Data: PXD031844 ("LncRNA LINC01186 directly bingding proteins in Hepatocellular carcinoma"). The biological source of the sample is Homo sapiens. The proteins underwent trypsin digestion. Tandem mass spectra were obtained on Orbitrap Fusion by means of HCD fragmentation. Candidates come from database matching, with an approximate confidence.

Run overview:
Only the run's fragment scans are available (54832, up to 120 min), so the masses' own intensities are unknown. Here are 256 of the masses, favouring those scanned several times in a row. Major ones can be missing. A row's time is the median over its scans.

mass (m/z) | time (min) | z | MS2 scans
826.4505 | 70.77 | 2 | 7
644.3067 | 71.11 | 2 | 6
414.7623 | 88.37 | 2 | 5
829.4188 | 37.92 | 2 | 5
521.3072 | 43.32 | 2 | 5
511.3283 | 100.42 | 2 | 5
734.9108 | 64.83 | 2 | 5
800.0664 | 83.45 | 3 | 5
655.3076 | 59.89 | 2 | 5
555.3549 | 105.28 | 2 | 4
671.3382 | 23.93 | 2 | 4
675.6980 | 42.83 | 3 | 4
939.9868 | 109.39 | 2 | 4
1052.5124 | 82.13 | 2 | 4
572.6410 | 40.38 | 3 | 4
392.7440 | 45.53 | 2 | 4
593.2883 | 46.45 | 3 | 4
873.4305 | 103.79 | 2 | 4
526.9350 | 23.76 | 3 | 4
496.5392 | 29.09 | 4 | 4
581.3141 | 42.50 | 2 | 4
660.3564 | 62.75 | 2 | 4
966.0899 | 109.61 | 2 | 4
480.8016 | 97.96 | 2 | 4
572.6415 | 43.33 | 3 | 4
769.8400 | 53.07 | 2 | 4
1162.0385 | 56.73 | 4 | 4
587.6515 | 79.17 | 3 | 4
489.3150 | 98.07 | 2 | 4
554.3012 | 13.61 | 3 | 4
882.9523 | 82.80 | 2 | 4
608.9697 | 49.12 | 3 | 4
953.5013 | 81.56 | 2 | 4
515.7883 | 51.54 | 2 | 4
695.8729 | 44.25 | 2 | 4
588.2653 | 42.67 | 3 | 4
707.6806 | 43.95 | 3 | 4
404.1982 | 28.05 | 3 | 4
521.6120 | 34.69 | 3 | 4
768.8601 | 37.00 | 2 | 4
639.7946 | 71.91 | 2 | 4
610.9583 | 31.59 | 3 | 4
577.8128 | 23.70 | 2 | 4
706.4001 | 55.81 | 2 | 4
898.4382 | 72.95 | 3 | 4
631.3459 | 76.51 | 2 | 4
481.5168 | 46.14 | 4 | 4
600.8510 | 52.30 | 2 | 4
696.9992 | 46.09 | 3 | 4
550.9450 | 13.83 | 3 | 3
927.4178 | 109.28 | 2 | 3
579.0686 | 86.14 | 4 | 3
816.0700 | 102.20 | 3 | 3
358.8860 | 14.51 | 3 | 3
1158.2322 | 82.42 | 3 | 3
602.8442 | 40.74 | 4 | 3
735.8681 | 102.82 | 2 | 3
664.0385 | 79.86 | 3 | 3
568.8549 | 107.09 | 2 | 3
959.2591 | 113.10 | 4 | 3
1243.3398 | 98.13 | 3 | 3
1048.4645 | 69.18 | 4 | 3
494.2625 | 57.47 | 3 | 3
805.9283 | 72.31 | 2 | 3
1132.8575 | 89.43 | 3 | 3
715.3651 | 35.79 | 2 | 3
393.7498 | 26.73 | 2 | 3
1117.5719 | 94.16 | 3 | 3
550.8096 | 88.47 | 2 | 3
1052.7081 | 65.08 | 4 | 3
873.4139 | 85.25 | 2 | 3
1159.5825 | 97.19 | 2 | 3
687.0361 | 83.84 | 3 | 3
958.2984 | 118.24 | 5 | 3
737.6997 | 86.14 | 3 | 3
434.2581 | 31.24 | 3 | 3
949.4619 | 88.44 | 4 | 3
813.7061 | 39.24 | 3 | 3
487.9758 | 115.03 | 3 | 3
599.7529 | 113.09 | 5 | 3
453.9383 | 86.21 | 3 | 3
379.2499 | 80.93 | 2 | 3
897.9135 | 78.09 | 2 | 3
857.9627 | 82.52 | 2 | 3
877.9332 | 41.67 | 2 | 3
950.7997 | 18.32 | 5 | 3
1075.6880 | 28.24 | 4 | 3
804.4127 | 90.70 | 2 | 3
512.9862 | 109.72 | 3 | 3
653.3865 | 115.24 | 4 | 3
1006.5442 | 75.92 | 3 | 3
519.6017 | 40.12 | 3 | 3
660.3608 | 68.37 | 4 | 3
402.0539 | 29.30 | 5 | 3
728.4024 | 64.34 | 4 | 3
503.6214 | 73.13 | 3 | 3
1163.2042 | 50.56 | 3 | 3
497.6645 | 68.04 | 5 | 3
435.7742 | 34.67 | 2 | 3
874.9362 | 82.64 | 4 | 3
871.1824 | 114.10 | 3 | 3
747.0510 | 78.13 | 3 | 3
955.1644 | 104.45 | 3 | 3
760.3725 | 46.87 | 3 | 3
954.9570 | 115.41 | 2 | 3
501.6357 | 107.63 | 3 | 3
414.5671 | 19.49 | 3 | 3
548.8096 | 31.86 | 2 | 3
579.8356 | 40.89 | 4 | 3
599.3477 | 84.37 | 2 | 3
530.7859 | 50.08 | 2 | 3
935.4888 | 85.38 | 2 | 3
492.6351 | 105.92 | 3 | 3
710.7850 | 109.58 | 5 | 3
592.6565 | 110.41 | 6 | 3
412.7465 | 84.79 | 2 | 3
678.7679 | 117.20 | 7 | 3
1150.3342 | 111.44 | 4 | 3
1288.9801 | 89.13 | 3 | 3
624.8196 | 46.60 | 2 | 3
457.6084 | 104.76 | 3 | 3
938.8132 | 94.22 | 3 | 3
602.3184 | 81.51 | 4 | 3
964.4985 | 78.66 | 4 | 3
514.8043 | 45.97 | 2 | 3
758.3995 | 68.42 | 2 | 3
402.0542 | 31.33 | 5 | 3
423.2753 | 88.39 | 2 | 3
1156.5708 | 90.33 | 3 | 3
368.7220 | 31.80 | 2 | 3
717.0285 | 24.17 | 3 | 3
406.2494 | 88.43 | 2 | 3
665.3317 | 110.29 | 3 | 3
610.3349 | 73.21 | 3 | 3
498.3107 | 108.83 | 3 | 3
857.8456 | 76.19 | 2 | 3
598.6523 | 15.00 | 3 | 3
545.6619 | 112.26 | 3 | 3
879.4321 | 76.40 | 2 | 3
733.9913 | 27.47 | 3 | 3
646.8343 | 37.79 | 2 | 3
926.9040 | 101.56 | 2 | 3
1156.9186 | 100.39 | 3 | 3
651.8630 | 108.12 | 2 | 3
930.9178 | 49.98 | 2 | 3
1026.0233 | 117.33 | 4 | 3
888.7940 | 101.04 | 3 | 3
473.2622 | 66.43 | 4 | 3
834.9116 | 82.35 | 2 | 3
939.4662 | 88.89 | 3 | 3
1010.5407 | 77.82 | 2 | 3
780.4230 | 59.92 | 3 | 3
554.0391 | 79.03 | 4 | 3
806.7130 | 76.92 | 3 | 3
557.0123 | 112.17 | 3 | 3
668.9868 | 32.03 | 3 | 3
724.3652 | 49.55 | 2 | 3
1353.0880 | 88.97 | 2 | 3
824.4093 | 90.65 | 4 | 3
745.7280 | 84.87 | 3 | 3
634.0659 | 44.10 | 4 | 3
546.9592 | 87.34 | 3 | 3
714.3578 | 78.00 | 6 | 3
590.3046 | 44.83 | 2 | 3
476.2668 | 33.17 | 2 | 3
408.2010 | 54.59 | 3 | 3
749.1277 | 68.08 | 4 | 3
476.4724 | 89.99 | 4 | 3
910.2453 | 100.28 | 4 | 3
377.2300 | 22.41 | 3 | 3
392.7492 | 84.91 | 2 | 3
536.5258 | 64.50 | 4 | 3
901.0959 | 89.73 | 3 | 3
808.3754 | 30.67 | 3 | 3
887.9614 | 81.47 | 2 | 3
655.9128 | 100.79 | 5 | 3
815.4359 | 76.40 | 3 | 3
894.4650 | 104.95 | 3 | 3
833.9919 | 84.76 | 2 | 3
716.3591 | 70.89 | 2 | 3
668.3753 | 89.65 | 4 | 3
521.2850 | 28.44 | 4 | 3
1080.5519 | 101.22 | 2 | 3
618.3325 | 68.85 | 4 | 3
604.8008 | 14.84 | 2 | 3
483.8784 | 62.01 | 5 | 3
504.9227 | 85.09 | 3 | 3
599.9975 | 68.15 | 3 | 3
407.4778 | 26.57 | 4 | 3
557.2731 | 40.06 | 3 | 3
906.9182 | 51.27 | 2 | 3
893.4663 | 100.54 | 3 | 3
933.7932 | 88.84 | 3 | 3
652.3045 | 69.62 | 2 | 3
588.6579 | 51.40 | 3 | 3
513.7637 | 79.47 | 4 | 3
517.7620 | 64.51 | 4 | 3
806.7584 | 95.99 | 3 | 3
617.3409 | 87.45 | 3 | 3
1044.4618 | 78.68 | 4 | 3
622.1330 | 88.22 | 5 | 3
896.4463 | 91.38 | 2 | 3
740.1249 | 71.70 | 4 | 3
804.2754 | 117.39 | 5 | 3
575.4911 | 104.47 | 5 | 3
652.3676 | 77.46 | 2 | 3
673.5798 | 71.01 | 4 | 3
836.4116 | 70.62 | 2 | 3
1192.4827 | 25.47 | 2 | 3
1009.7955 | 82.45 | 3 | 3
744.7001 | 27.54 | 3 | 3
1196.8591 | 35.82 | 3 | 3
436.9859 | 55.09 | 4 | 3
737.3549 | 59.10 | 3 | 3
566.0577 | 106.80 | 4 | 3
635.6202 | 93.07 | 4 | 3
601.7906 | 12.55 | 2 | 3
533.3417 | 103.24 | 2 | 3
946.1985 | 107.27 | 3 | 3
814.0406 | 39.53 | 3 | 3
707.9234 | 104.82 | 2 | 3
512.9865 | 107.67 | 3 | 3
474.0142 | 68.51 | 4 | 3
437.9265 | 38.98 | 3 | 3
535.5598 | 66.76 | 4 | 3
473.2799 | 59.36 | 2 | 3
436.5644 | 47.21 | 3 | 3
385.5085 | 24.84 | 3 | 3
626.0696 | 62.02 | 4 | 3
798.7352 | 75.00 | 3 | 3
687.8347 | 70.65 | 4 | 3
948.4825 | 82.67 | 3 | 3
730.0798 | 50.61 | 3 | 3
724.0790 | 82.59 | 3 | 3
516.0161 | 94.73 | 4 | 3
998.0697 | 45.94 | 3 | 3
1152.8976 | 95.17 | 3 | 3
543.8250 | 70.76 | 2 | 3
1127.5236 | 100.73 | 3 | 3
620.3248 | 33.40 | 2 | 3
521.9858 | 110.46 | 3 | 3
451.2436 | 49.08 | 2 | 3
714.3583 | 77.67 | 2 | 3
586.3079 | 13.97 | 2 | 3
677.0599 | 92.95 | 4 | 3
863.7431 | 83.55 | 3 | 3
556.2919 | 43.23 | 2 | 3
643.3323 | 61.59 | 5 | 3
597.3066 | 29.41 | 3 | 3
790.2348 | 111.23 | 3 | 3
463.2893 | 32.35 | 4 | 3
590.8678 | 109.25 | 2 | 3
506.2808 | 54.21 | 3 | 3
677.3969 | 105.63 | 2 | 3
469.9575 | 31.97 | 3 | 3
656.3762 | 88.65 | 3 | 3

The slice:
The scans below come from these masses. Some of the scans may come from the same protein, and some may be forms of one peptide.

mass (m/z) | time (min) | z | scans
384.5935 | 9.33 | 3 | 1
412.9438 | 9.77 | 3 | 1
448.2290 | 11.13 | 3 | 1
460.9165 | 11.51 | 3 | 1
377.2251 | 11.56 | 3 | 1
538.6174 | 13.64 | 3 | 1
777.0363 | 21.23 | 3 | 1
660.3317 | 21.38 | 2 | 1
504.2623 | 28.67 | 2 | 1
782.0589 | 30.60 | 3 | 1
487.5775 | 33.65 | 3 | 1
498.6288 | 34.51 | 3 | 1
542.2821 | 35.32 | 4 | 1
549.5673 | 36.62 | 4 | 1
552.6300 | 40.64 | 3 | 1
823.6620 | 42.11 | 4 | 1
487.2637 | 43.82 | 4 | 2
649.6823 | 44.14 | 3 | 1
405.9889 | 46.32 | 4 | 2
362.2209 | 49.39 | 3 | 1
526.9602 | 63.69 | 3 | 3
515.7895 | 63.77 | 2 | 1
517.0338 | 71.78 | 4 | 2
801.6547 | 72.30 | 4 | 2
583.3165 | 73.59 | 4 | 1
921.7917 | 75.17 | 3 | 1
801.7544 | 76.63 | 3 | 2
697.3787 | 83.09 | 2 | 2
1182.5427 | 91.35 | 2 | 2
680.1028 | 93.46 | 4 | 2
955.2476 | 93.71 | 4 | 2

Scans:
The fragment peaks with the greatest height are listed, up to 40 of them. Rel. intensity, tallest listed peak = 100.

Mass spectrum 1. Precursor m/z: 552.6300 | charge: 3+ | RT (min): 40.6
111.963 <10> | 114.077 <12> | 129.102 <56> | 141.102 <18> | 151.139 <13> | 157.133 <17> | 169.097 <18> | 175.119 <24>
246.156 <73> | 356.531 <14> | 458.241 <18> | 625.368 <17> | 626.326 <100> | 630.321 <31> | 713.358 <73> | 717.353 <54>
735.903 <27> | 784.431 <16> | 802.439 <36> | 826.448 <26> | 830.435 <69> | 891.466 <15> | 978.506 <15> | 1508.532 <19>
Putative IDs: {"RALSSDSILSPAPDAR": "99%"}
Source protein: Mitotic interactor and substrate of PLK1 (MISP, Q8IVT2)
Annotation: 626.326 -> y6, 713.358 -> y7, 246.156 -> y2, 830.435 -> b8, 717.353 -> b7, 802.439 -> a8, 630.321 -> b6, 826.448 -> y8, 175.119 -> y1, 458.241 -> y4, 141.102 -> int PA-CO, 169.097 -> int PA

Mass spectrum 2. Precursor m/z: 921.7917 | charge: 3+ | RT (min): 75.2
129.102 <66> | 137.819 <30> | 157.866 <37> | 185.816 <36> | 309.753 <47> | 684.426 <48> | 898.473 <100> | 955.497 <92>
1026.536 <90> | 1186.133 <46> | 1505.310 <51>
Putative IDs: {"IKSMFLQMGTTAGPSGEAGGGAGLAEAPR isolated at M+1": "55%"}
Source protein: Neurabin-2 (PPP1R9B, Q96SB3), if the peptide is right
Annotation: 898.473 -> y10, 955.497 -> y11, 1026.536 -> y12

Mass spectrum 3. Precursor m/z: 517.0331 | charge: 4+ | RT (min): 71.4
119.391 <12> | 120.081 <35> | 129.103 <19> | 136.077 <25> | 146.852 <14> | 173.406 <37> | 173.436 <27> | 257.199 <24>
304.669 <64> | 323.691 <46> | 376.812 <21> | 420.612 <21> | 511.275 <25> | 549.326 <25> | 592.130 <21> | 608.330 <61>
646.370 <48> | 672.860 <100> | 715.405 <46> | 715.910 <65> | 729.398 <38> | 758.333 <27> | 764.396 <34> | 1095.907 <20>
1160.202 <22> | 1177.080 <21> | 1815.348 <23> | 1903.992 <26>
Putative IDs: {"(+42.01)-MDRVTRYPILGIPQAHR": "60%"}
Source protein: Mitotic interactor and substrate of PLK1 (MISP, Q8IVT2), if the peptide is right
Annotation: 672.860 -> b11^2, 304.669 -> y5^2, 608.330 -> y5, 729.398 -> b12^2, 136.077 -> Y immonium, 511.275 -> y4

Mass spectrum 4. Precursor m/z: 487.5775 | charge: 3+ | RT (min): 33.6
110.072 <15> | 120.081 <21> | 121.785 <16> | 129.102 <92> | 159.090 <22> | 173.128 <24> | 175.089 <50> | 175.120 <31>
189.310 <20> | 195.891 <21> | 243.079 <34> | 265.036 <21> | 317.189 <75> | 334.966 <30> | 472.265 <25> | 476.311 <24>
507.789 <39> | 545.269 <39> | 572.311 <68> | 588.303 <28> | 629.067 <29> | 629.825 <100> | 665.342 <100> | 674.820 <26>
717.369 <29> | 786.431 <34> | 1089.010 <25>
Putative IDs: {"MADEAILQERER": "99%"}
Source protein: Nuclear receptor coactivator 5 (NCOA5, Q9HCD5)
Annotation: 665.342 -> y11^2, 629.825 -> y10^2, 572.311 -> y9^2, 175.089 -> a2, 507.789 -> y8^2, 175.120 -> y1, 717.369 -> y5

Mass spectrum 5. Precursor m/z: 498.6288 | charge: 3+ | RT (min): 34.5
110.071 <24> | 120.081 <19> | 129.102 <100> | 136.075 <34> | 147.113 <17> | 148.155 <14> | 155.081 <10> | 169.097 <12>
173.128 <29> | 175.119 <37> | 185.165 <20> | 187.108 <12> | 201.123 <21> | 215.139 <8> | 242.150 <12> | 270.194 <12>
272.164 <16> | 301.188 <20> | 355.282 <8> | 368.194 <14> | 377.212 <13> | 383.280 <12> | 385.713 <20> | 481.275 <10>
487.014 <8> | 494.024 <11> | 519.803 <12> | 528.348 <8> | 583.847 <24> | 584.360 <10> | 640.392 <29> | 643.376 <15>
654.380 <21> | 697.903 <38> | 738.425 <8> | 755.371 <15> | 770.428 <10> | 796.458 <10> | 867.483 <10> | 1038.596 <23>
Putative IDs: {"VDLKGPQIDVKGPK": "99%"}
Source protein: Protein AHNAK2 (AHNAK2, Q8IVF2)
Annotation: 129.102 -> y1-H2O, 697.903 -> y13^2, 640.392 -> y12^2, 583.847 -> y11^2, 1038.596 -> y10, 301.188 -> y3, 147.113 -> y1, 643.376 -> y6, 519.803 -> y10^2, 187.108 -> a2, 867.483 -> y8-NH3, 738.425 -> b7, 528.348 -> y5

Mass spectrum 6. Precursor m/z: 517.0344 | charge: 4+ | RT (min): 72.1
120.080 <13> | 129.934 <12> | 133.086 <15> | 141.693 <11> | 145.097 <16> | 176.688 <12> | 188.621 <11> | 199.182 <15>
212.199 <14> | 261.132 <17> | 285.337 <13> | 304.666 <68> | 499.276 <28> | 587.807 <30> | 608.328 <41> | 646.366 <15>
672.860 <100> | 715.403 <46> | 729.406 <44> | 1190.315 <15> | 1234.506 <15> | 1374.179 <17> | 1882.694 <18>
Putative IDs: {"(+42.01)-MDRVTRYPILGIPQAHR": "60%"}
Source protein: Mitotic interactor and substrate of PLK1 (MISP, Q8IVT2), if the peptide is right
Annotation: 672.860 -> b11^2, 304.666 -> y5^2, 729.406 -> b12^2, 608.328 -> y5, 587.807 -> b9^2

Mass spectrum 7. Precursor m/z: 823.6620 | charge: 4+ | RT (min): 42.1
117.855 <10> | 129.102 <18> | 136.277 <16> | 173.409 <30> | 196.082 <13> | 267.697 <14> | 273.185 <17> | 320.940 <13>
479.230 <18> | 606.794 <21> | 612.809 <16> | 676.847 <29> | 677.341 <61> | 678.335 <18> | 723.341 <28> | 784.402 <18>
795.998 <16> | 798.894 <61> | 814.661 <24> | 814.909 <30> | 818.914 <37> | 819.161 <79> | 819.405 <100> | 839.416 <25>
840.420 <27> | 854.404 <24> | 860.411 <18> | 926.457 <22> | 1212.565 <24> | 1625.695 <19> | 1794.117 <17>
Putative IDs: {"QGKEAYPTPTKDLHQPSLSPASPHSQGFER isolated at M+1": "60%"}
Source protein: Oxysterol-binding protein-related protein 8 (OSBPL8, Q9BZF1), if the peptide is right
Annotation: 819.405 -> prec-NH3^4+i, 819.161 -> prec-NH3^4, 798.894 -> y15^2, 818.914 -> prec-H2O^4, 723.341 -> y6, 839.416 -> b15-NH3^2, 1212.565 -> y11, 854.404 -> y16-NH3^2, 926.457 -> y25^3, 606.794 -> y11^2, 479.230 -> y8^2, 860.411 -> y7

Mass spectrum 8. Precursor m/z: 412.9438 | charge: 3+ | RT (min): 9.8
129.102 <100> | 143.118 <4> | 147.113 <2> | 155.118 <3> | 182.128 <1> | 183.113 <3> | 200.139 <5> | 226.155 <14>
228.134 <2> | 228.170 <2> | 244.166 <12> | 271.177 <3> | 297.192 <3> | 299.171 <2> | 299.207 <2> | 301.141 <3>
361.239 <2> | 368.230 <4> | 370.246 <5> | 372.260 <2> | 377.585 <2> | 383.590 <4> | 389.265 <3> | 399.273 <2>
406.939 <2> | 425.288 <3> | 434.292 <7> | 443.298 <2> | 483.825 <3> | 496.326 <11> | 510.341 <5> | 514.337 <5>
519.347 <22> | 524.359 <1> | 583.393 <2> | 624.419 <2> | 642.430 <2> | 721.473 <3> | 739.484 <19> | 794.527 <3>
Putative IDs: {"AKAVKPKAAKPK": "99%"}
Source protein: Histone H1.2 (H1-2, P16403) (or a close relative)
Annotation: 129.102 -> y1-H2O, 519.347 -> y10^2, 739.484 -> y7, 226.155 -> y2-H2O, 244.166 -> y2, 496.326 -> int PKAAK, 434.292 -> y8^2, 514.337 -> y5, 200.139 -> b2, 370.246 -> b4, 368.230 -> int PKAA, 794.527 -> b8, 271.177 -> b3, 425.288 -> y4-H2O, 389.265 -> y11^3, 297.192 -> int PKA, 183.113 -> b2-NH3, 483.825 -> y9^2, 583.393 -> y11^2, 147.113 -> y1, 406.939 -> prec-H2O^3, 372.260 -> y3, 642.430 -> y6, 399.273 -> int KAAK, 299.207 -> int KAV, 443.298 -> y4, 182.128 -> b2-H2O

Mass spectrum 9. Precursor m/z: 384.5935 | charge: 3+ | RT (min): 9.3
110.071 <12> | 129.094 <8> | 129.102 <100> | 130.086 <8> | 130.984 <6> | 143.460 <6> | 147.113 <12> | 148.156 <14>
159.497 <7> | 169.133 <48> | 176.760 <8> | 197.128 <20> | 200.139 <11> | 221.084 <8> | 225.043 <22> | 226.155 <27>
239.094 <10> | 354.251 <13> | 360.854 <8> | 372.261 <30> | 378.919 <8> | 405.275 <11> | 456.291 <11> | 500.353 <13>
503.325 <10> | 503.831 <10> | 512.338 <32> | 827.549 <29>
Putative IDs: {"KPVGAAKKPKK": "99%"}
Source protein: Histone H1.2 (H1-2, P16403)
Annotation: 129.102 -> y1-H2O, 512.338 -> y10^2, 372.261 -> y3, 827.549 -> y8, 226.155 -> b2, 500.353 -> y4, 354.251 -> y3-H2O, 147.113 -> y1, 378.919 -> prec-NH3^3, 130.086 -> y1-NH3

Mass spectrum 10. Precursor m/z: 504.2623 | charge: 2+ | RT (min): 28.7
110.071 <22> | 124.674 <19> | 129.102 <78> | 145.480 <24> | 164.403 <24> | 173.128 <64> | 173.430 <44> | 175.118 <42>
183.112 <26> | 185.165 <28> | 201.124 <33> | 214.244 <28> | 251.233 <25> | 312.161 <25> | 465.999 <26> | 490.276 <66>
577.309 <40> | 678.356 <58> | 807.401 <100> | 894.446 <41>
Putative IDs: {"LSETSPAFR": "99%"}
Source protein: tRNA (guanine(26)-N(2))-dimethyltransferase (TRMT1, Q9NXH9)
Annotation: 807.401 -> y7, 490.276 -> y4, 173.128 -> a2, 678.356 -> y6, 175.118 -> y1, 577.309 -> y5, 201.124 -> b2, 183.112 -> b2-H2O

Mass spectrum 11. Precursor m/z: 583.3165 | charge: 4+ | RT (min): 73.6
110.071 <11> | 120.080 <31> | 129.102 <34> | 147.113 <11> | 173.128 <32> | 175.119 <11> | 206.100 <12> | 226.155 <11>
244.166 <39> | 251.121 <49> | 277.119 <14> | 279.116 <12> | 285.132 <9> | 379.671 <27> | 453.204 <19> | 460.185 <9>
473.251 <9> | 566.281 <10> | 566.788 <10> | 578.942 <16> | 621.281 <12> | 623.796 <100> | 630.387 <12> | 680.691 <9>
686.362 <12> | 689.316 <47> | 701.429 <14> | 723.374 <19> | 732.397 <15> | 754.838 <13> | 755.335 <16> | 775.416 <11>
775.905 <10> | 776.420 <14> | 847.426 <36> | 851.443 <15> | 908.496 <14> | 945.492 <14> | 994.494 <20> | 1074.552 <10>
Putative IDs: no peptide assigned

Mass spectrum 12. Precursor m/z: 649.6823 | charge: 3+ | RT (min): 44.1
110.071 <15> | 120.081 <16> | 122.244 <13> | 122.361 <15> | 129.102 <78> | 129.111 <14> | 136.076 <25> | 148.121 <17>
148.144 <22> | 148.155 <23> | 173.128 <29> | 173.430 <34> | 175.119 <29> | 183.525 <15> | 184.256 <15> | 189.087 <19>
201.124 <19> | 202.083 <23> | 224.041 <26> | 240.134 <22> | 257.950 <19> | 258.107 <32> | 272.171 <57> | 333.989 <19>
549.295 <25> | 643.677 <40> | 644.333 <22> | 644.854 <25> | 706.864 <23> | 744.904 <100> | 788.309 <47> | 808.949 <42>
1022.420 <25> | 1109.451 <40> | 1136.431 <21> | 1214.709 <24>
Putative IDs: {"SNQKSLYTSMARPPLPR isolated at M+1": "90%"}
Source protein: Unconventional myosin-Ie (MYO1E, Q12965)
Annotation: 744.904 -> y13^2, 272.171 -> y2, 808.949 -> y14^2, 643.677 -> prec-NH3^3, 175.119 -> y1, 136.076 -> Y immonium, 202.083 -> b2

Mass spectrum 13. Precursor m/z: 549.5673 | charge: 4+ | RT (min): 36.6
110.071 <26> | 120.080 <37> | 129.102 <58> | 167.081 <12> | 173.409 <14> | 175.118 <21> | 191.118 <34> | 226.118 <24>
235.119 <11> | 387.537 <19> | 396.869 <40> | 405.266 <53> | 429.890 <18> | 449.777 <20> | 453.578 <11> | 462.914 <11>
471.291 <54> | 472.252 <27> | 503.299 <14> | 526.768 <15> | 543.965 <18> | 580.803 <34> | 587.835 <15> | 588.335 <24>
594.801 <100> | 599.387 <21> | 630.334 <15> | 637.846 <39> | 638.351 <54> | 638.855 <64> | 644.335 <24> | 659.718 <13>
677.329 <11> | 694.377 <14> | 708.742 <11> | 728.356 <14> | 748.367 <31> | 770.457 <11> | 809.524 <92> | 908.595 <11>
Putative IDs: {"AFNKPHLAN(+0.98)GHVVPIKPQVK": "65%", "AFN(+0.98)KPHLANGHVVPIKPQVK": "10%"}
These differ only in where the modification sits.
Source protein: Mitotic interactor and substrate of PLK1 (MISP, Q8IVT2), if the peptide is right
Annotation under the best match: 594.801 -> b11^2, 809.524 -> y7, 129.102 -> y1-H2O, 471.291 -> y4, 405.266 -> y7^2, 396.869 -> b11^3, 120.080 -> F immonium, 191.118 -> a2, 110.071 -> H immonium, 226.118 -> int PQ, 644.335 -> b12^2, 599.387 -> y5, 429.890 -> b12^3, 659.718 -> y18^3, 235.119 -> int PH, 708.742 -> y19^3, 908.595 -> y8, 462.914 -> b13^3

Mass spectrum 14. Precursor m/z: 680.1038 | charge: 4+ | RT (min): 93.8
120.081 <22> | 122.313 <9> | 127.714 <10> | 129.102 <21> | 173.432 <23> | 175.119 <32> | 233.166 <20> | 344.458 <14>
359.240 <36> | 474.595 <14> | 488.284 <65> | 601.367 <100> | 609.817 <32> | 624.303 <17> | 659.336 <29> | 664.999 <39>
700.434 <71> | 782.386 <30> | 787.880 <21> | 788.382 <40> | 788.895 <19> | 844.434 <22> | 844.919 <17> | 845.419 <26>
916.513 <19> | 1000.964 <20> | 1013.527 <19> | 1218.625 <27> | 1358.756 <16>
Putative IDs: {"KKEQWYAGINPSDGINSEVLEAIR": "90%"}
Source protein: Mitotic interactor and substrate of PLK1 (MISP, Q8IVT2)
Annotation: 601.367 -> y5, 700.434 -> y6, 488.284 -> y4, 788.382 -> b14^2+i, 359.240 -> y3, 175.119 -> y1, 609.817 -> b10^2, 1218.625 -> b10, 844.434 -> b15^2, 129.102 -> b2^2, 787.880 -> b14^2, 1000.964 -> b18-NH3^2, 1013.527 -> y9-NH3, 916.513 -> y8

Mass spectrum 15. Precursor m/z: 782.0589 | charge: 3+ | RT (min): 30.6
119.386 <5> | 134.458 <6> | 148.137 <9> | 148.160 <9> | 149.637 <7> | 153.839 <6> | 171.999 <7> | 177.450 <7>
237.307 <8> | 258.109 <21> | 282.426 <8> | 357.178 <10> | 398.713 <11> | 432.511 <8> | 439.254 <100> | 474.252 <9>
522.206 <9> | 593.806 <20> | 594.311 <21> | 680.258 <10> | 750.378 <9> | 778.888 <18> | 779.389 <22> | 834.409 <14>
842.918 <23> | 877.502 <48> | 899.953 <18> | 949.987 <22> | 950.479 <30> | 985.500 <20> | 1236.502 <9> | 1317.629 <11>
Putative IDs: {"SSTVATLQGTPDHGDPRTPGPPR": "90%"}
Source protein: Mitotic interactor and substrate of PLK1 (MISP, Q8IVT2)
Annotation: 439.254 -> y8^2, 877.502 -> y8, 842.918 -> y16^2, 949.987 -> y18^2, 779.389 -> y15^2+i, 594.311 -> y11^2+i, 258.109 -> b3-H2O, 985.500 -> y19^2, 593.806 -> y11^2, 778.888 -> y15^2, 834.409 -> y16-NH3^2, 357.178 -> b4-H2O, 750.378 -> y14^2

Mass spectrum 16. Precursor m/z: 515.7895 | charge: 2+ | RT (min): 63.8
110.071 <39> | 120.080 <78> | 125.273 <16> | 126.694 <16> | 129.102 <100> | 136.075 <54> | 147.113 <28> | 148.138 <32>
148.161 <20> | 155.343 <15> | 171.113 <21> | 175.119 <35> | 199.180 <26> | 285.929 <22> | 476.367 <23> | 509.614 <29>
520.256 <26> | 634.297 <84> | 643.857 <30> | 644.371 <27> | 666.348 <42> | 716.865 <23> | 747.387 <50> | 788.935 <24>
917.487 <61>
Putative IDs: {"IGLINDMVR": "98%"}
Source protein: Eukaryotic translation initiation factor 3 subunit A (EIF3A, Q14152)
Annotation: 634.297 -> y5, 917.487 -> y8, 747.387 -> y6, 175.119 -> y1, 520.256 -> y4, 171.113 -> b2

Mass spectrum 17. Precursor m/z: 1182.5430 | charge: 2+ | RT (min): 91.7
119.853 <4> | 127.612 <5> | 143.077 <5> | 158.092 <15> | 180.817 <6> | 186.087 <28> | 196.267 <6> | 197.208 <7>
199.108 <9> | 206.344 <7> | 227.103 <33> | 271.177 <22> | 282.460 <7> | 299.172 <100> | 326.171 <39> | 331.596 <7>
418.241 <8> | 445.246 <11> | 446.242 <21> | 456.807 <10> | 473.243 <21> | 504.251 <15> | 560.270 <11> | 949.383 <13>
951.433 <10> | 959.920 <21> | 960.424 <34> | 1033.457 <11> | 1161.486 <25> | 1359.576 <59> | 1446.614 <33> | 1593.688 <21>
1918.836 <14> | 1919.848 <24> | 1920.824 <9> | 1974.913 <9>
Putative IDs: {"NALFPEVFSPTPDENSDQNSR": "90%"}
Source protein: Mitotic interactor and substrate of PLK1 (MISP, Q8IVT2)
Annotation: 299.172 -> b3, 1359.576 -> y12, 326.171 -> int PEV, 960.424 -> y17^2+i, 227.103 -> int PE, 1446.614 -> y13, 186.087 -> b2, 1161.486 -> y10, 1919.848 -> y17+i, 271.177 -> a3, 446.242 -> b4, 1593.688 -> y14, 959.920 -> y17^2, 504.251 -> y4, 158.092 -> a2, 1918.836 -> y17, 949.383 -> y8, 560.270 -> int PEVFS, 1033.457 -> y18^2, 199.108 -> int PT, 418.241 -> a4

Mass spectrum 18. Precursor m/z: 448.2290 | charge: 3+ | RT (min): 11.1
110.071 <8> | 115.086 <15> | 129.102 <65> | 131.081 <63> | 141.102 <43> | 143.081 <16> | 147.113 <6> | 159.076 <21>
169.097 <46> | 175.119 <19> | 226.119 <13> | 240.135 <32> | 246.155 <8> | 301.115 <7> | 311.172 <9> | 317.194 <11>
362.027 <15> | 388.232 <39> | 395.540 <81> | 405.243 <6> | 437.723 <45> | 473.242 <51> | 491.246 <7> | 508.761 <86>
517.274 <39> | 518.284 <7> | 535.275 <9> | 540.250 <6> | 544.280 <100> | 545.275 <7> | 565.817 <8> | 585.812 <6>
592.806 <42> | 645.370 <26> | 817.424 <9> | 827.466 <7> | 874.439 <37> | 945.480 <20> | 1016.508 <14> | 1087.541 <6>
Putative IDs: {"SAPAAAGGDKEAAAR": "99%"}
Source protein: Neurabin-2 (PPP1R9B, Q96SB3)
Annotation: 544.280 -> y12^2, 508.761 -> y11^2, 395.540 -> y13^3, 131.081 -> a2, 473.242 -> y10^2, 169.097 -> int AP, 437.723 -> y9^2, 141.102 -> int AP-CO, 592.806 -> y13^2, 388.232 -> y4, 517.274 -> y5, 874.439 -> y9, 240.135 -> int APA, 645.370 -> y6, 159.076 -> b2, 945.480 -> y10, 175.119 -> y1, 143.081 -> int AA, 115.086 -> int AA-CO, 1016.508 -> y11, 317.194 -> y3, 535.275 -> y12-H2O^2, 311.172 -> int APAA, 817.424 -> y8, 246.155 -> y2, 301.115 -> int AGGD, 1087.541 -> y12

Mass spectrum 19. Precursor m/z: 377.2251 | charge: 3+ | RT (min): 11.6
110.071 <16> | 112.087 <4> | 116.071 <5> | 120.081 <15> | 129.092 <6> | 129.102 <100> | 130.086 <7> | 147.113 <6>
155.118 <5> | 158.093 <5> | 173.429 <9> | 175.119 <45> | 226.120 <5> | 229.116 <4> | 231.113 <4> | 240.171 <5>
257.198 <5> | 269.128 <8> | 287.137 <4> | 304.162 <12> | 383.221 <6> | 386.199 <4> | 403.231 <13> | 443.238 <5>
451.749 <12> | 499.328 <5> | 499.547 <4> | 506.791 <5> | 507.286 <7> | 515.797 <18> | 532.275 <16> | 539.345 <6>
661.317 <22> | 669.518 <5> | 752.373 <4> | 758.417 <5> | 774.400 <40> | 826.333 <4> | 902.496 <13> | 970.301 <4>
Putative IDs: {"VKKLEEVER": "99%"}
Source protein: Eukaryotic translation initiation factor 3 subunit A (EIF3A, Q14152)
Annotation: 175.119 -> y1, 774.400 -> y6, 661.317 -> y5, 515.797 -> y8^2, 532.275 -> y4, 403.231 -> y3, 902.496 -> y7, 451.749 -> y7^2, 304.162 -> y2, 507.286 -> y8-NH3^2, 443.238 -> y7-NH3^2, 506.791 -> y8-H2O^2, 257.198 -> int KK, 158.093 -> y1-NH3, 499.328 -> int KKLE, 287.137 -> y2-NH3, 112.087 -> R-NH3 immonium

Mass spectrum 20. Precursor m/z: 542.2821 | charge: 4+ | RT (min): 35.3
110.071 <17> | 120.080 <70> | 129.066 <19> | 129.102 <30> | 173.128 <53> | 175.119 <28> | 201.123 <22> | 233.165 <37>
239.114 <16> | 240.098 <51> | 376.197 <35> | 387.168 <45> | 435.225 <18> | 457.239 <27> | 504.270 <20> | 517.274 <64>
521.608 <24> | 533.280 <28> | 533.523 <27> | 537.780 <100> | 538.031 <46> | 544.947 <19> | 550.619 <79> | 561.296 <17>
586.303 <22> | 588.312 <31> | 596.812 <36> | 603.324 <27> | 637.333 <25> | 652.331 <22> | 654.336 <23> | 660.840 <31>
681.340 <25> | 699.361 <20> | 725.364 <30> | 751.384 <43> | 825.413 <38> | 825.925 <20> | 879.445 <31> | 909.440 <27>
Putative IDs: {"QQFLSLEQANKGAPHSSPAR": "99%"}
Source protein: Mitotic interactor and substrate of PLK1 (MISP, Q8IVT2)
Annotation: 537.780 -> prec-H2O^4, 550.619 -> b15^3, 120.080 -> F immonium, 517.274 -> b4, 173.128 -> int LS-CO, 240.098 -> b2-NH3, 538.031 -> prec-NH3^4, 387.168 -> b3-NH3, 751.384 -> y7, 825.413 -> b15^2, 596.812 -> y12^2, 376.197 -> y7^2, 588.312 -> y17^3, 879.445 -> y9, 660.840 -> y13^2, 725.364 -> y14^2, 175.119 -> y1, 637.333 -> y18^3, 521.608 -> y15^3, 654.336 -> y6, 201.123 -> int LS, 586.303 -> b5-H2O, 652.331 -> y13-NH3^2, 504.270 -> y10^2, 699.361 -> b13-H2O^2, 129.066 -> int GA, 110.071 -> H immonium, 561.296 -> y11^2, 239.114 -> b2-H2O

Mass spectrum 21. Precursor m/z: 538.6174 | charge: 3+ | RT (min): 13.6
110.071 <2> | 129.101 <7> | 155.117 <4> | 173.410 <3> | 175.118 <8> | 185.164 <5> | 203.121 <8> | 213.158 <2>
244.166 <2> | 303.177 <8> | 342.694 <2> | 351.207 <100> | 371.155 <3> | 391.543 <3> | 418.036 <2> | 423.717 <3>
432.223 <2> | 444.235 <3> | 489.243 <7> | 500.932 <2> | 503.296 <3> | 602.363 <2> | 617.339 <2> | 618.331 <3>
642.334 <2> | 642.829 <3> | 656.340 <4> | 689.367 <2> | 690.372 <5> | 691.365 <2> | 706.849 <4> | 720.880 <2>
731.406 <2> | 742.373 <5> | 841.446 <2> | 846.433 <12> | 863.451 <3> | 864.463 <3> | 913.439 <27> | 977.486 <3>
Putative IDs: {"LAQEREADLREQR": "90%"}
Source protein: Mitotic interactor and substrate of PLK1 (MISP, Q8IVT2)
Annotation: 351.207 -> y5^2, 913.439 -> b8, 303.177 -> y2, 175.118 -> y1, 742.373 -> y12-NH3^2, 656.340 -> b11^2, 706.849 -> y11-NH3^2, 642.829 -> y10-NH3^2, 444.235 -> y7^2, 432.223 -> y3, 342.694 -> y5-NH3^2, 642.334 -> y10-H2O^2

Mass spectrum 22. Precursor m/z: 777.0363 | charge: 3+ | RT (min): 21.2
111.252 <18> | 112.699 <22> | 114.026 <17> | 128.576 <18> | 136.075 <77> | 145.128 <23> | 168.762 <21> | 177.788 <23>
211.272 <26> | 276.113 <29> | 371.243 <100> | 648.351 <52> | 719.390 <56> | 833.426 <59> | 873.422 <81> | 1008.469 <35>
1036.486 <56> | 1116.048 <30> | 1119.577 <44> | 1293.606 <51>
Putative IDs: {"RNTTQNTGYSSGTQNANYPVR": "90%"}
Source protein: Unconventional myosin-Ie (MYO1E, Q12965)
Annotation: 371.243 -> y3, 873.422 -> b8, 136.075 -> Y immonium, 833.426 -> y7, 1036.486 -> b9, 719.390 -> y6, 648.351 -> y5

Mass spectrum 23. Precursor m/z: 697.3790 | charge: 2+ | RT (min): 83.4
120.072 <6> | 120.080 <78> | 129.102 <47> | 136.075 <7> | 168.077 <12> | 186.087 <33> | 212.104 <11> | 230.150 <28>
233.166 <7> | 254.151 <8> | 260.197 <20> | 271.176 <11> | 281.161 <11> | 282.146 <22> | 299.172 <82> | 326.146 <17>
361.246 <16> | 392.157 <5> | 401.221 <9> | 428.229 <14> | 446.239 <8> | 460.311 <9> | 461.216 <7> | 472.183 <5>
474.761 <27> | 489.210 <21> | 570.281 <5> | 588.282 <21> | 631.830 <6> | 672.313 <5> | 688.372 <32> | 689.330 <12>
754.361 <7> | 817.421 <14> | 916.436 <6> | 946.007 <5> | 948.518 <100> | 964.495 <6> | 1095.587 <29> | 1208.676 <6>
Putative IDs: {"QGLFPNNYVTKI": "99%"}
Source protein: Unconventional myosin-Ie (MYO1E, Q12965)
Annotation: 948.518 -> y8, 299.172 -> b3, 120.080 -> F immonium, 186.087 -> b2, 688.372 -> prec-H2O^2, 1095.587 -> y9, 230.150 -> int TK, 474.761 -> y8^2, 282.146 -> b3-NH3, 588.282 -> int PNNYV, 489.210 -> int PNNY, 260.197 -> y2, 326.146 -> int PNN, 361.246 -> y3, 428.229 -> b4-H2O, 168.077 -> b2-H2O, 689.330 -> int PNNYVT, 281.161 -> b3-H2O, 271.176 -> a3, 212.104 -> int PN, 460.311 -> y4, 446.239 -> b4, 136.075 -> Y immonium, 754.361 -> b7-NH3, 916.436 -> b8-H2O, 1208.676 -> y10, 631.830 -> b11^2, 392.157 -> int NNY

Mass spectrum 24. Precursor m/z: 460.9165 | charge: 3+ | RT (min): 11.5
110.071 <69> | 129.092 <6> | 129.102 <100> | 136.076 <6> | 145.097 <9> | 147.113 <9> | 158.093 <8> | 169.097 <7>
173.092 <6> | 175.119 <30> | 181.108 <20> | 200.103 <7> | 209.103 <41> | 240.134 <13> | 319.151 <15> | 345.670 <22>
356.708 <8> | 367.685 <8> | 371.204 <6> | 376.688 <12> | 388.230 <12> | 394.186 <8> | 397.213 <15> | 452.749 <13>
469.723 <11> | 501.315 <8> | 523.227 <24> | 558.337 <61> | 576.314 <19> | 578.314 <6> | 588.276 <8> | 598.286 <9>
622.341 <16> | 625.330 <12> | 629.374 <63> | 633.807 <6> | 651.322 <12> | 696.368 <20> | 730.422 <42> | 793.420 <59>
Putative IDs: {"HAQGEKTAGINVR": "99%"}
Source protein: T-complex protein 1 subunit delta (CCT4, P50991)
Annotation: 110.071 -> H immonium, 629.374 -> y6, 558.337 -> y5, 730.422 -> y7, 209.103 -> b2, 175.119 -> y1, 523.227 -> b5, 181.108 -> a2, 622.341 -> y12^2, 319.151 -> b3-H2O, 651.322 -> b6, 388.230 -> y3, 376.688 -> b7^2, 145.097 -> int TA-CO, 158.093 -> y1-NH3, 356.708 -> y7-H2O^2, 367.685 -> b7-H2O^2, 394.186 -> b4, 501.315 -> y4, 200.103 -> int AQ, 173.092 -> int TA, 371.204 -> y3-NH3, 578.314 -> y11-NH3^2

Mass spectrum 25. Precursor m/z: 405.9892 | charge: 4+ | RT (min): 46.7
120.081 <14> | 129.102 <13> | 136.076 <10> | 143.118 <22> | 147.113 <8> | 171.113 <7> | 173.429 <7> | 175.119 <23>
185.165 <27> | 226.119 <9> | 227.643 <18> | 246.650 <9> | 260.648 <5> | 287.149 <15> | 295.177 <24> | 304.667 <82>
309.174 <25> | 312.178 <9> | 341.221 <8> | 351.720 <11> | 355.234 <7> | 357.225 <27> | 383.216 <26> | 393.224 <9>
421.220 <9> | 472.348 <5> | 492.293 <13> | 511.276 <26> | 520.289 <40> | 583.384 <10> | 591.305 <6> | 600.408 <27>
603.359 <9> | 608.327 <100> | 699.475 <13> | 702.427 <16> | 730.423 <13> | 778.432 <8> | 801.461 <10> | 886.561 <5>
Putative IDs: {"VTRYPILGIPQAHR": "99%"}
Source protein: Mitotic interactor and substrate of PLK1 (MISP, Q8IVT2)
Annotation: 608.327 -> y5, 304.667 -> y5^2, 520.289 -> b4, 357.225 -> b3, 383.216 -> y3, 511.276 -> y4, 309.174 -> b5^2, 175.119 -> y1, 143.118 -> int LG-CO, 702.427 -> a6, 730.423 -> b6, 492.293 -> a4, 136.076 -> Y immonium, 226.119 -> int PQ, 312.178 -> y2, 421.220 -> int TRY, 778.432 -> y7, 171.113 -> int LG, 591.305 -> y5-NH3, 260.648 -> b4^2

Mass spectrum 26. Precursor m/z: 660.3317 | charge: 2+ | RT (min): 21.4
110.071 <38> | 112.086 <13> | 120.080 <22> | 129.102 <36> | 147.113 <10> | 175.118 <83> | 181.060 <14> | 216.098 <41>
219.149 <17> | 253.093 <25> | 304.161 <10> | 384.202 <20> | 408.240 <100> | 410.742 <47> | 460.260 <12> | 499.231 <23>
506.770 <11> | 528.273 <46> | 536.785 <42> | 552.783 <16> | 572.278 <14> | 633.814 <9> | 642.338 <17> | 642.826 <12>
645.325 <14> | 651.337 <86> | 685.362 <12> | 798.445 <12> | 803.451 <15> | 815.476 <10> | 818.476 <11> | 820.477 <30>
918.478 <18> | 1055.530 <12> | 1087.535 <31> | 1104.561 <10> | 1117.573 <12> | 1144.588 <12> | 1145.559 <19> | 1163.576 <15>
Putative IDs: {"SQSSDLLERER": "99%"}
Source protein: Mitotic interactor and substrate of PLK1 (MISP, Q8IVT2)
Annotation: 408.240 -> y6^2, 175.118 -> y1, 528.273 -> int LERE, 216.098 -> b2, 1087.535 -> y9-NH3, 552.783 -> y9^2, 572.278 -> y4-NH3, 112.086 -> R-NH3 immonium, 798.445 -> y6-NH3, 460.260 -> y3, 685.362 -> y5-NH3, 1104.561 -> y9, 304.161 -> y2, 815.476 -> y6

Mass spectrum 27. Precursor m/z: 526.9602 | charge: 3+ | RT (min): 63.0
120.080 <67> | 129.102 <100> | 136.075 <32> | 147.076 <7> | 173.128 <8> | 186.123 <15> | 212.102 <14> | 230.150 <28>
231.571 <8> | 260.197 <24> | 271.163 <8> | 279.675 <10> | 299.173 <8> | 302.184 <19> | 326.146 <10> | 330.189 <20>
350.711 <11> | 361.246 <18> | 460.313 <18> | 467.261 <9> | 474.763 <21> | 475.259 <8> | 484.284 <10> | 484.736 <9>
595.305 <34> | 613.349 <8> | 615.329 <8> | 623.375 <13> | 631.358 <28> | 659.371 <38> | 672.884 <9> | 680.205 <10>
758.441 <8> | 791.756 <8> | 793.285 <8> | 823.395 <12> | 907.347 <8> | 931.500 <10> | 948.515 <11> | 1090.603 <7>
Compared with scan 23, the neutral mass is about 185.12 Da heavier. Recurring here: scan 23's y2, y3, y4, y8 and y8^2. Shifted by that mass: scan 23's b3 to 484.284 (b5 here), b4 to 631.358 (b6 here).
Putative IDs: {"GKQGLFPNNYVTKI": "99%"}
Source protein: Unconventional myosin-Ie (MYO1E, Q12965)
Annotation: 120.080 -> F immonium, 136.075 -> Y immonium, 631.358 -> b6, 230.150 -> int TK, 260.197 -> y2, 474.763 -> y8^2, 460.313 -> y4, 361.246 -> y3, 186.123 -> b2, 212.102 -> int PN, 623.375 -> y5, 948.515 -> y8, 484.284 -> b5, 931.500 -> y8-NH3, 326.146 -> int PNN, 467.261 -> b5-NH3, 299.173 -> int QGL, 613.349 -> b6-H2O

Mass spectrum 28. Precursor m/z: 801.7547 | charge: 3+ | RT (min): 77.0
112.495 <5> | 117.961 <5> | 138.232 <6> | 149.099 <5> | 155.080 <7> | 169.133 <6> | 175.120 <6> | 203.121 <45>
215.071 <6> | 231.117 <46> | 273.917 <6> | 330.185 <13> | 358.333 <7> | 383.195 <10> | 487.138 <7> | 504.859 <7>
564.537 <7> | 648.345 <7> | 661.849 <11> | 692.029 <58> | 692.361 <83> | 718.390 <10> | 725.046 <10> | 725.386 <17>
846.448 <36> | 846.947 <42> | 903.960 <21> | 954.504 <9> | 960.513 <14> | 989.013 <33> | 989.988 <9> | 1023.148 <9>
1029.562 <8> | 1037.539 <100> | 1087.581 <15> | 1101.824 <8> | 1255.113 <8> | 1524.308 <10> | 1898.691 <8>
Putative IDs: {"MVVPGLDGAQIPRDPSQQELPR": "90%"}
Source protein: Fatty acid synthase (FASN, P49327)
Annotation: 1037.539 -> y19^2, 692.361 -> y19^3+i, 692.029 -> y19^3, 231.117 -> b2, 203.121 -> a2, 846.947 -> y15^2+i, 846.448 -> y15^2, 989.013 -> y18^2, 903.960 -> y16^2, 725.386 -> b14^2, 960.513 -> y17^2, 330.185 -> b3, 661.849 -> y11^2, 383.195 -> int PGLD, 718.390 -> y12^2, 954.504 -> y8, 175.120 -> y1

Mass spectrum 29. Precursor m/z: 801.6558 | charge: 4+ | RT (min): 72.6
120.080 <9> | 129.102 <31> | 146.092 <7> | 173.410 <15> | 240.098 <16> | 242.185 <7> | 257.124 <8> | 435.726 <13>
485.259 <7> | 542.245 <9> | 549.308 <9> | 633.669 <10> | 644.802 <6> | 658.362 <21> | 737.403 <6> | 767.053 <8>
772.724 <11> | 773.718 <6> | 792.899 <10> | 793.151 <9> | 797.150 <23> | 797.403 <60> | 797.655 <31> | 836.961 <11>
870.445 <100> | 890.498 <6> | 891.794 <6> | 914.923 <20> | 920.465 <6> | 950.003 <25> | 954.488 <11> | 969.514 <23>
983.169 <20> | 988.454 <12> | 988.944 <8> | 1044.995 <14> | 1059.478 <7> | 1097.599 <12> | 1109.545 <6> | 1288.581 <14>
Putative IDs: {"QQSTSSDRVSQTPESLDFLKVPDQGAAGVR": "90%"}
Source protein: Unconventional myosin-Ie (MYO1E, Q12965)
Annotation: 870.445 -> y9, 797.403 -> prec-NH3^4, 797.655 -> prec-NH3^4+i, 950.003 -> y18^2, 969.514 -> y10, 797.150 -> prec-H2O^4, 658.362 -> y7, 983.169 -> y28^3, 914.923 -> b17-H2O^2, 240.098 -> b2-NH3, 1044.995 -> b19-H2O^2, 1288.581 -> b12-NH3, 435.726 -> y9^2, 988.454 -> b18-H2O^2, 1097.599 -> y11, 836.961 -> y16^2, 633.669 -> y18^3, 549.308 -> y11^2, 542.245 -> int PESLD, 120.080 -> F immonium, 988.944 -> b18-NH3^2, 257.124 -> b2, 242.185 -> int LK, 485.259 -> y10^2, 1059.478 -> b10-NH3, 644.802 -> b12-NH3^2, 1109.545 -> b20-NH3^2, 920.465 -> y26^3

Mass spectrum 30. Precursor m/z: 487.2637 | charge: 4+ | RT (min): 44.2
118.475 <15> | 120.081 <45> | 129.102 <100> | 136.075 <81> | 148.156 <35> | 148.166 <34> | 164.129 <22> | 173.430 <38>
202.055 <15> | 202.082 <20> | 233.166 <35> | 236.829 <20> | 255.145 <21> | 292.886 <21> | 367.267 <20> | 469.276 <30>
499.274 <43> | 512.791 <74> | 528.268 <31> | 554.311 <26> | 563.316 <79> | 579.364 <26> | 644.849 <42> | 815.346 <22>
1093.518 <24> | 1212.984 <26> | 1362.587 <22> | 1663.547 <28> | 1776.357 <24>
Putative IDs: {"SNQKSLYTSMARPPLPR": "90%"}
Source protein: Unconventional myosin-Ie (MYO1E, Q12965)
Annotation: 136.075 -> Y immonium, 563.316 -> y10^2, 512.791 -> y9^2, 644.849 -> y11^2, 469.276 -> y8^2, 579.364 -> y5, 554.311 -> y10-H2O^2, 255.145 -> y2-NH3, 202.082 -> b2

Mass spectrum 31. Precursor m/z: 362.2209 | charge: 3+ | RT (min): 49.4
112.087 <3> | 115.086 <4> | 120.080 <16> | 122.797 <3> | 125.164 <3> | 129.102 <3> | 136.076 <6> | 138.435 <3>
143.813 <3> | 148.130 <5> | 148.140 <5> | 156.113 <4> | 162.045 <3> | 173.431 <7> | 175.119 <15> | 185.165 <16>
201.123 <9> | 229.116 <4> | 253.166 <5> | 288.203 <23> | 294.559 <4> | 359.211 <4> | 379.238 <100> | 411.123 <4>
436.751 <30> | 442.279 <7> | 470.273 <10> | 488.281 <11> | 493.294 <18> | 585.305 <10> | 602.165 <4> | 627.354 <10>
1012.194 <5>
Putative IDs: {"VIDLRAELR": "99%"}
Source protein: Scaffold attachment factor B1 (SAFB, Q15424)
Annotation: 379.238 -> y6^2, 436.751 -> y7^2, 288.203 -> y2, 493.294 -> y8^2, 185.165 -> a2, 175.119 -> y1, 488.281 -> y4, 470.273 -> y4-H2O, 627.354 -> y5-NH3, 201.123 -> int ID-CO, 229.116 -> int ID, 112.087 -> R-NH3 immonium

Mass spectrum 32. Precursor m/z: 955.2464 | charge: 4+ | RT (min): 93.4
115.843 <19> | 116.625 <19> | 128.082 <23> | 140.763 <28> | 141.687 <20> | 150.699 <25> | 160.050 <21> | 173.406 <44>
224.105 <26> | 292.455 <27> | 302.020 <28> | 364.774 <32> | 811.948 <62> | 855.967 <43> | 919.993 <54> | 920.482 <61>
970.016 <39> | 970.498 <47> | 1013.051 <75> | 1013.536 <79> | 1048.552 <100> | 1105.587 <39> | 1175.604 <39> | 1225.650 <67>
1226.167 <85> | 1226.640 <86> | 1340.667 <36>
Putative IDs: {"AVPTWASVQVVDDPGSLASVESPGTPKETPIEREIR": "60%"}
Source protein: Mitotic interactor and substrate of PLK1 (MISP, Q8IVT2), if the peptide is right
Annotation: 1048.552 -> y19^2, 1013.051 -> y18^2, 1225.650 -> y23^2, 811.948 -> y14^2, 919.993 -> y16^2, 1340.667 -> y25^2

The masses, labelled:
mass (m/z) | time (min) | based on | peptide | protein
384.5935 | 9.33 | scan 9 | KPVGAAKKPKK | H1-2
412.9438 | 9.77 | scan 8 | AKAVKPKAAKPK | H1-2 (or a close relative)
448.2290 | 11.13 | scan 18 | SAPAAAGGDKEAAAR | PPP1R9B
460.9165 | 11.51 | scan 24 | HAQGEKTAGINVR | CCT4
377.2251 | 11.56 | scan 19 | VKKLEEVER | EIF3A
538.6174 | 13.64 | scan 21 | LAQEREADLREQR | MISP
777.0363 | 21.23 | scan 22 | RNTTQNTGYSSGTQNANYPVR | MYO1E
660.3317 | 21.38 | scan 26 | SQSSDLLERER | MISP
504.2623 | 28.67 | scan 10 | LSETSPAFR | TRMT1
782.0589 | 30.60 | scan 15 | SSTVATLQGTPDHGDPRTPGPPR | MISP
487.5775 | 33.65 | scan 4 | MADEAILQERER | NCOA5
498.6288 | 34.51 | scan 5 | VDLKGPQIDVKGPK | AHNAK2
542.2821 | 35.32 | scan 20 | QQFLSLEQANKGAPHSSPAR | MISP
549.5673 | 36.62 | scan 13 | AFNKPHLAN(+0.98)GHVVPIKPQVK (uncertain) | MISP, if the peptide is right
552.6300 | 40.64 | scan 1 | RALSSDSILSPAPDAR | MISP
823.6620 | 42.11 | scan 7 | QGKEAYPTPTKDLHQPSLSPASPHSQGFER isolated at M+1 (uncertain) | OSBPL8, if the peptide is right
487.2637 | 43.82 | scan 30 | SNQKSLYTSMARPPLPR | MYO1E
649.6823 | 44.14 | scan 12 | SNQKSLYTSMARPPLPR isolated at M+1 | MYO1E
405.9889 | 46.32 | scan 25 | VTRYPILGIPQAHR | MISP
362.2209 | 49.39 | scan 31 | VIDLRAELR | SAFB
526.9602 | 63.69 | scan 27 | GKQGLFPNNYVTKI | MYO1E
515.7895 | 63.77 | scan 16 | IGLINDMVR | EIF3A
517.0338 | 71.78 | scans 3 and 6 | (+42.01)-MDRVTRYPILGIPQAHR (uncertain) | MISP, if the peptide is right
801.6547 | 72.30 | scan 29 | QQSTSSDRVSQTPESLDFLKVPDQGAAGVR | MYO1E
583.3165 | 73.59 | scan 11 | unlabelled | -
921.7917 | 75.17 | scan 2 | IKSMFLQMGTTAGPSGEAGGGAGLAEAPR isolated at M+1 (uncertain) | PPP1R9B, if the peptide is right
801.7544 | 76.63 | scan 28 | MVVPGLDGAQIPRDPSQQELPR | FASN
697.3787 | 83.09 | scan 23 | QGLFPNNYVTKI | MYO1E
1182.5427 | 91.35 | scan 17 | NALFPEVFSPTPDENSDQNSR | MISP
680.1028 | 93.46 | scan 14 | KKEQWYAGINPSDGINSEVLEAIR | MISP
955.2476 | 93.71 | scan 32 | AVPTWASVQVVDDPGSLASVESPGTPKETPIEREIR (uncertain) | MISP, if the peptide is right

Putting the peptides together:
- Scans 1, 14, 15, 17, 20, 21, 25 and 26: 8 peptides of Mitotic interactor and substrate of PLK1 (MISP, Q8IVT2). These scans cover residues 4-17, 155-177, 198-217, 299-311, 391-406, 541-551, 567-587 and 633-656 of its 679 residues. Scans 3, 6, 13 and 32 may belong here too.
- Scans 8 and 9: 2 peptides of Histone H1.2 (H1-2, P16403). These scans cover residues 130-140 and 190-201 of its 213 residues. 1 of the peptides could also come from a close relative.
- Scans 12, 22, 23, 27, 29 and 30: 5 peptides of Unconventional myosin-Ie (MYO1E, Q12965). These scans cover residues 933-953, 983-1029 and 1095-1108 of its 1108 residues.
- Scans 16 and 19: 2 peptides of Eukaryotic translation initiation factor 3 subunit A (EIF3A, Q14152). These scans cover residues 368-376 and 848-856 of its 1382 residues.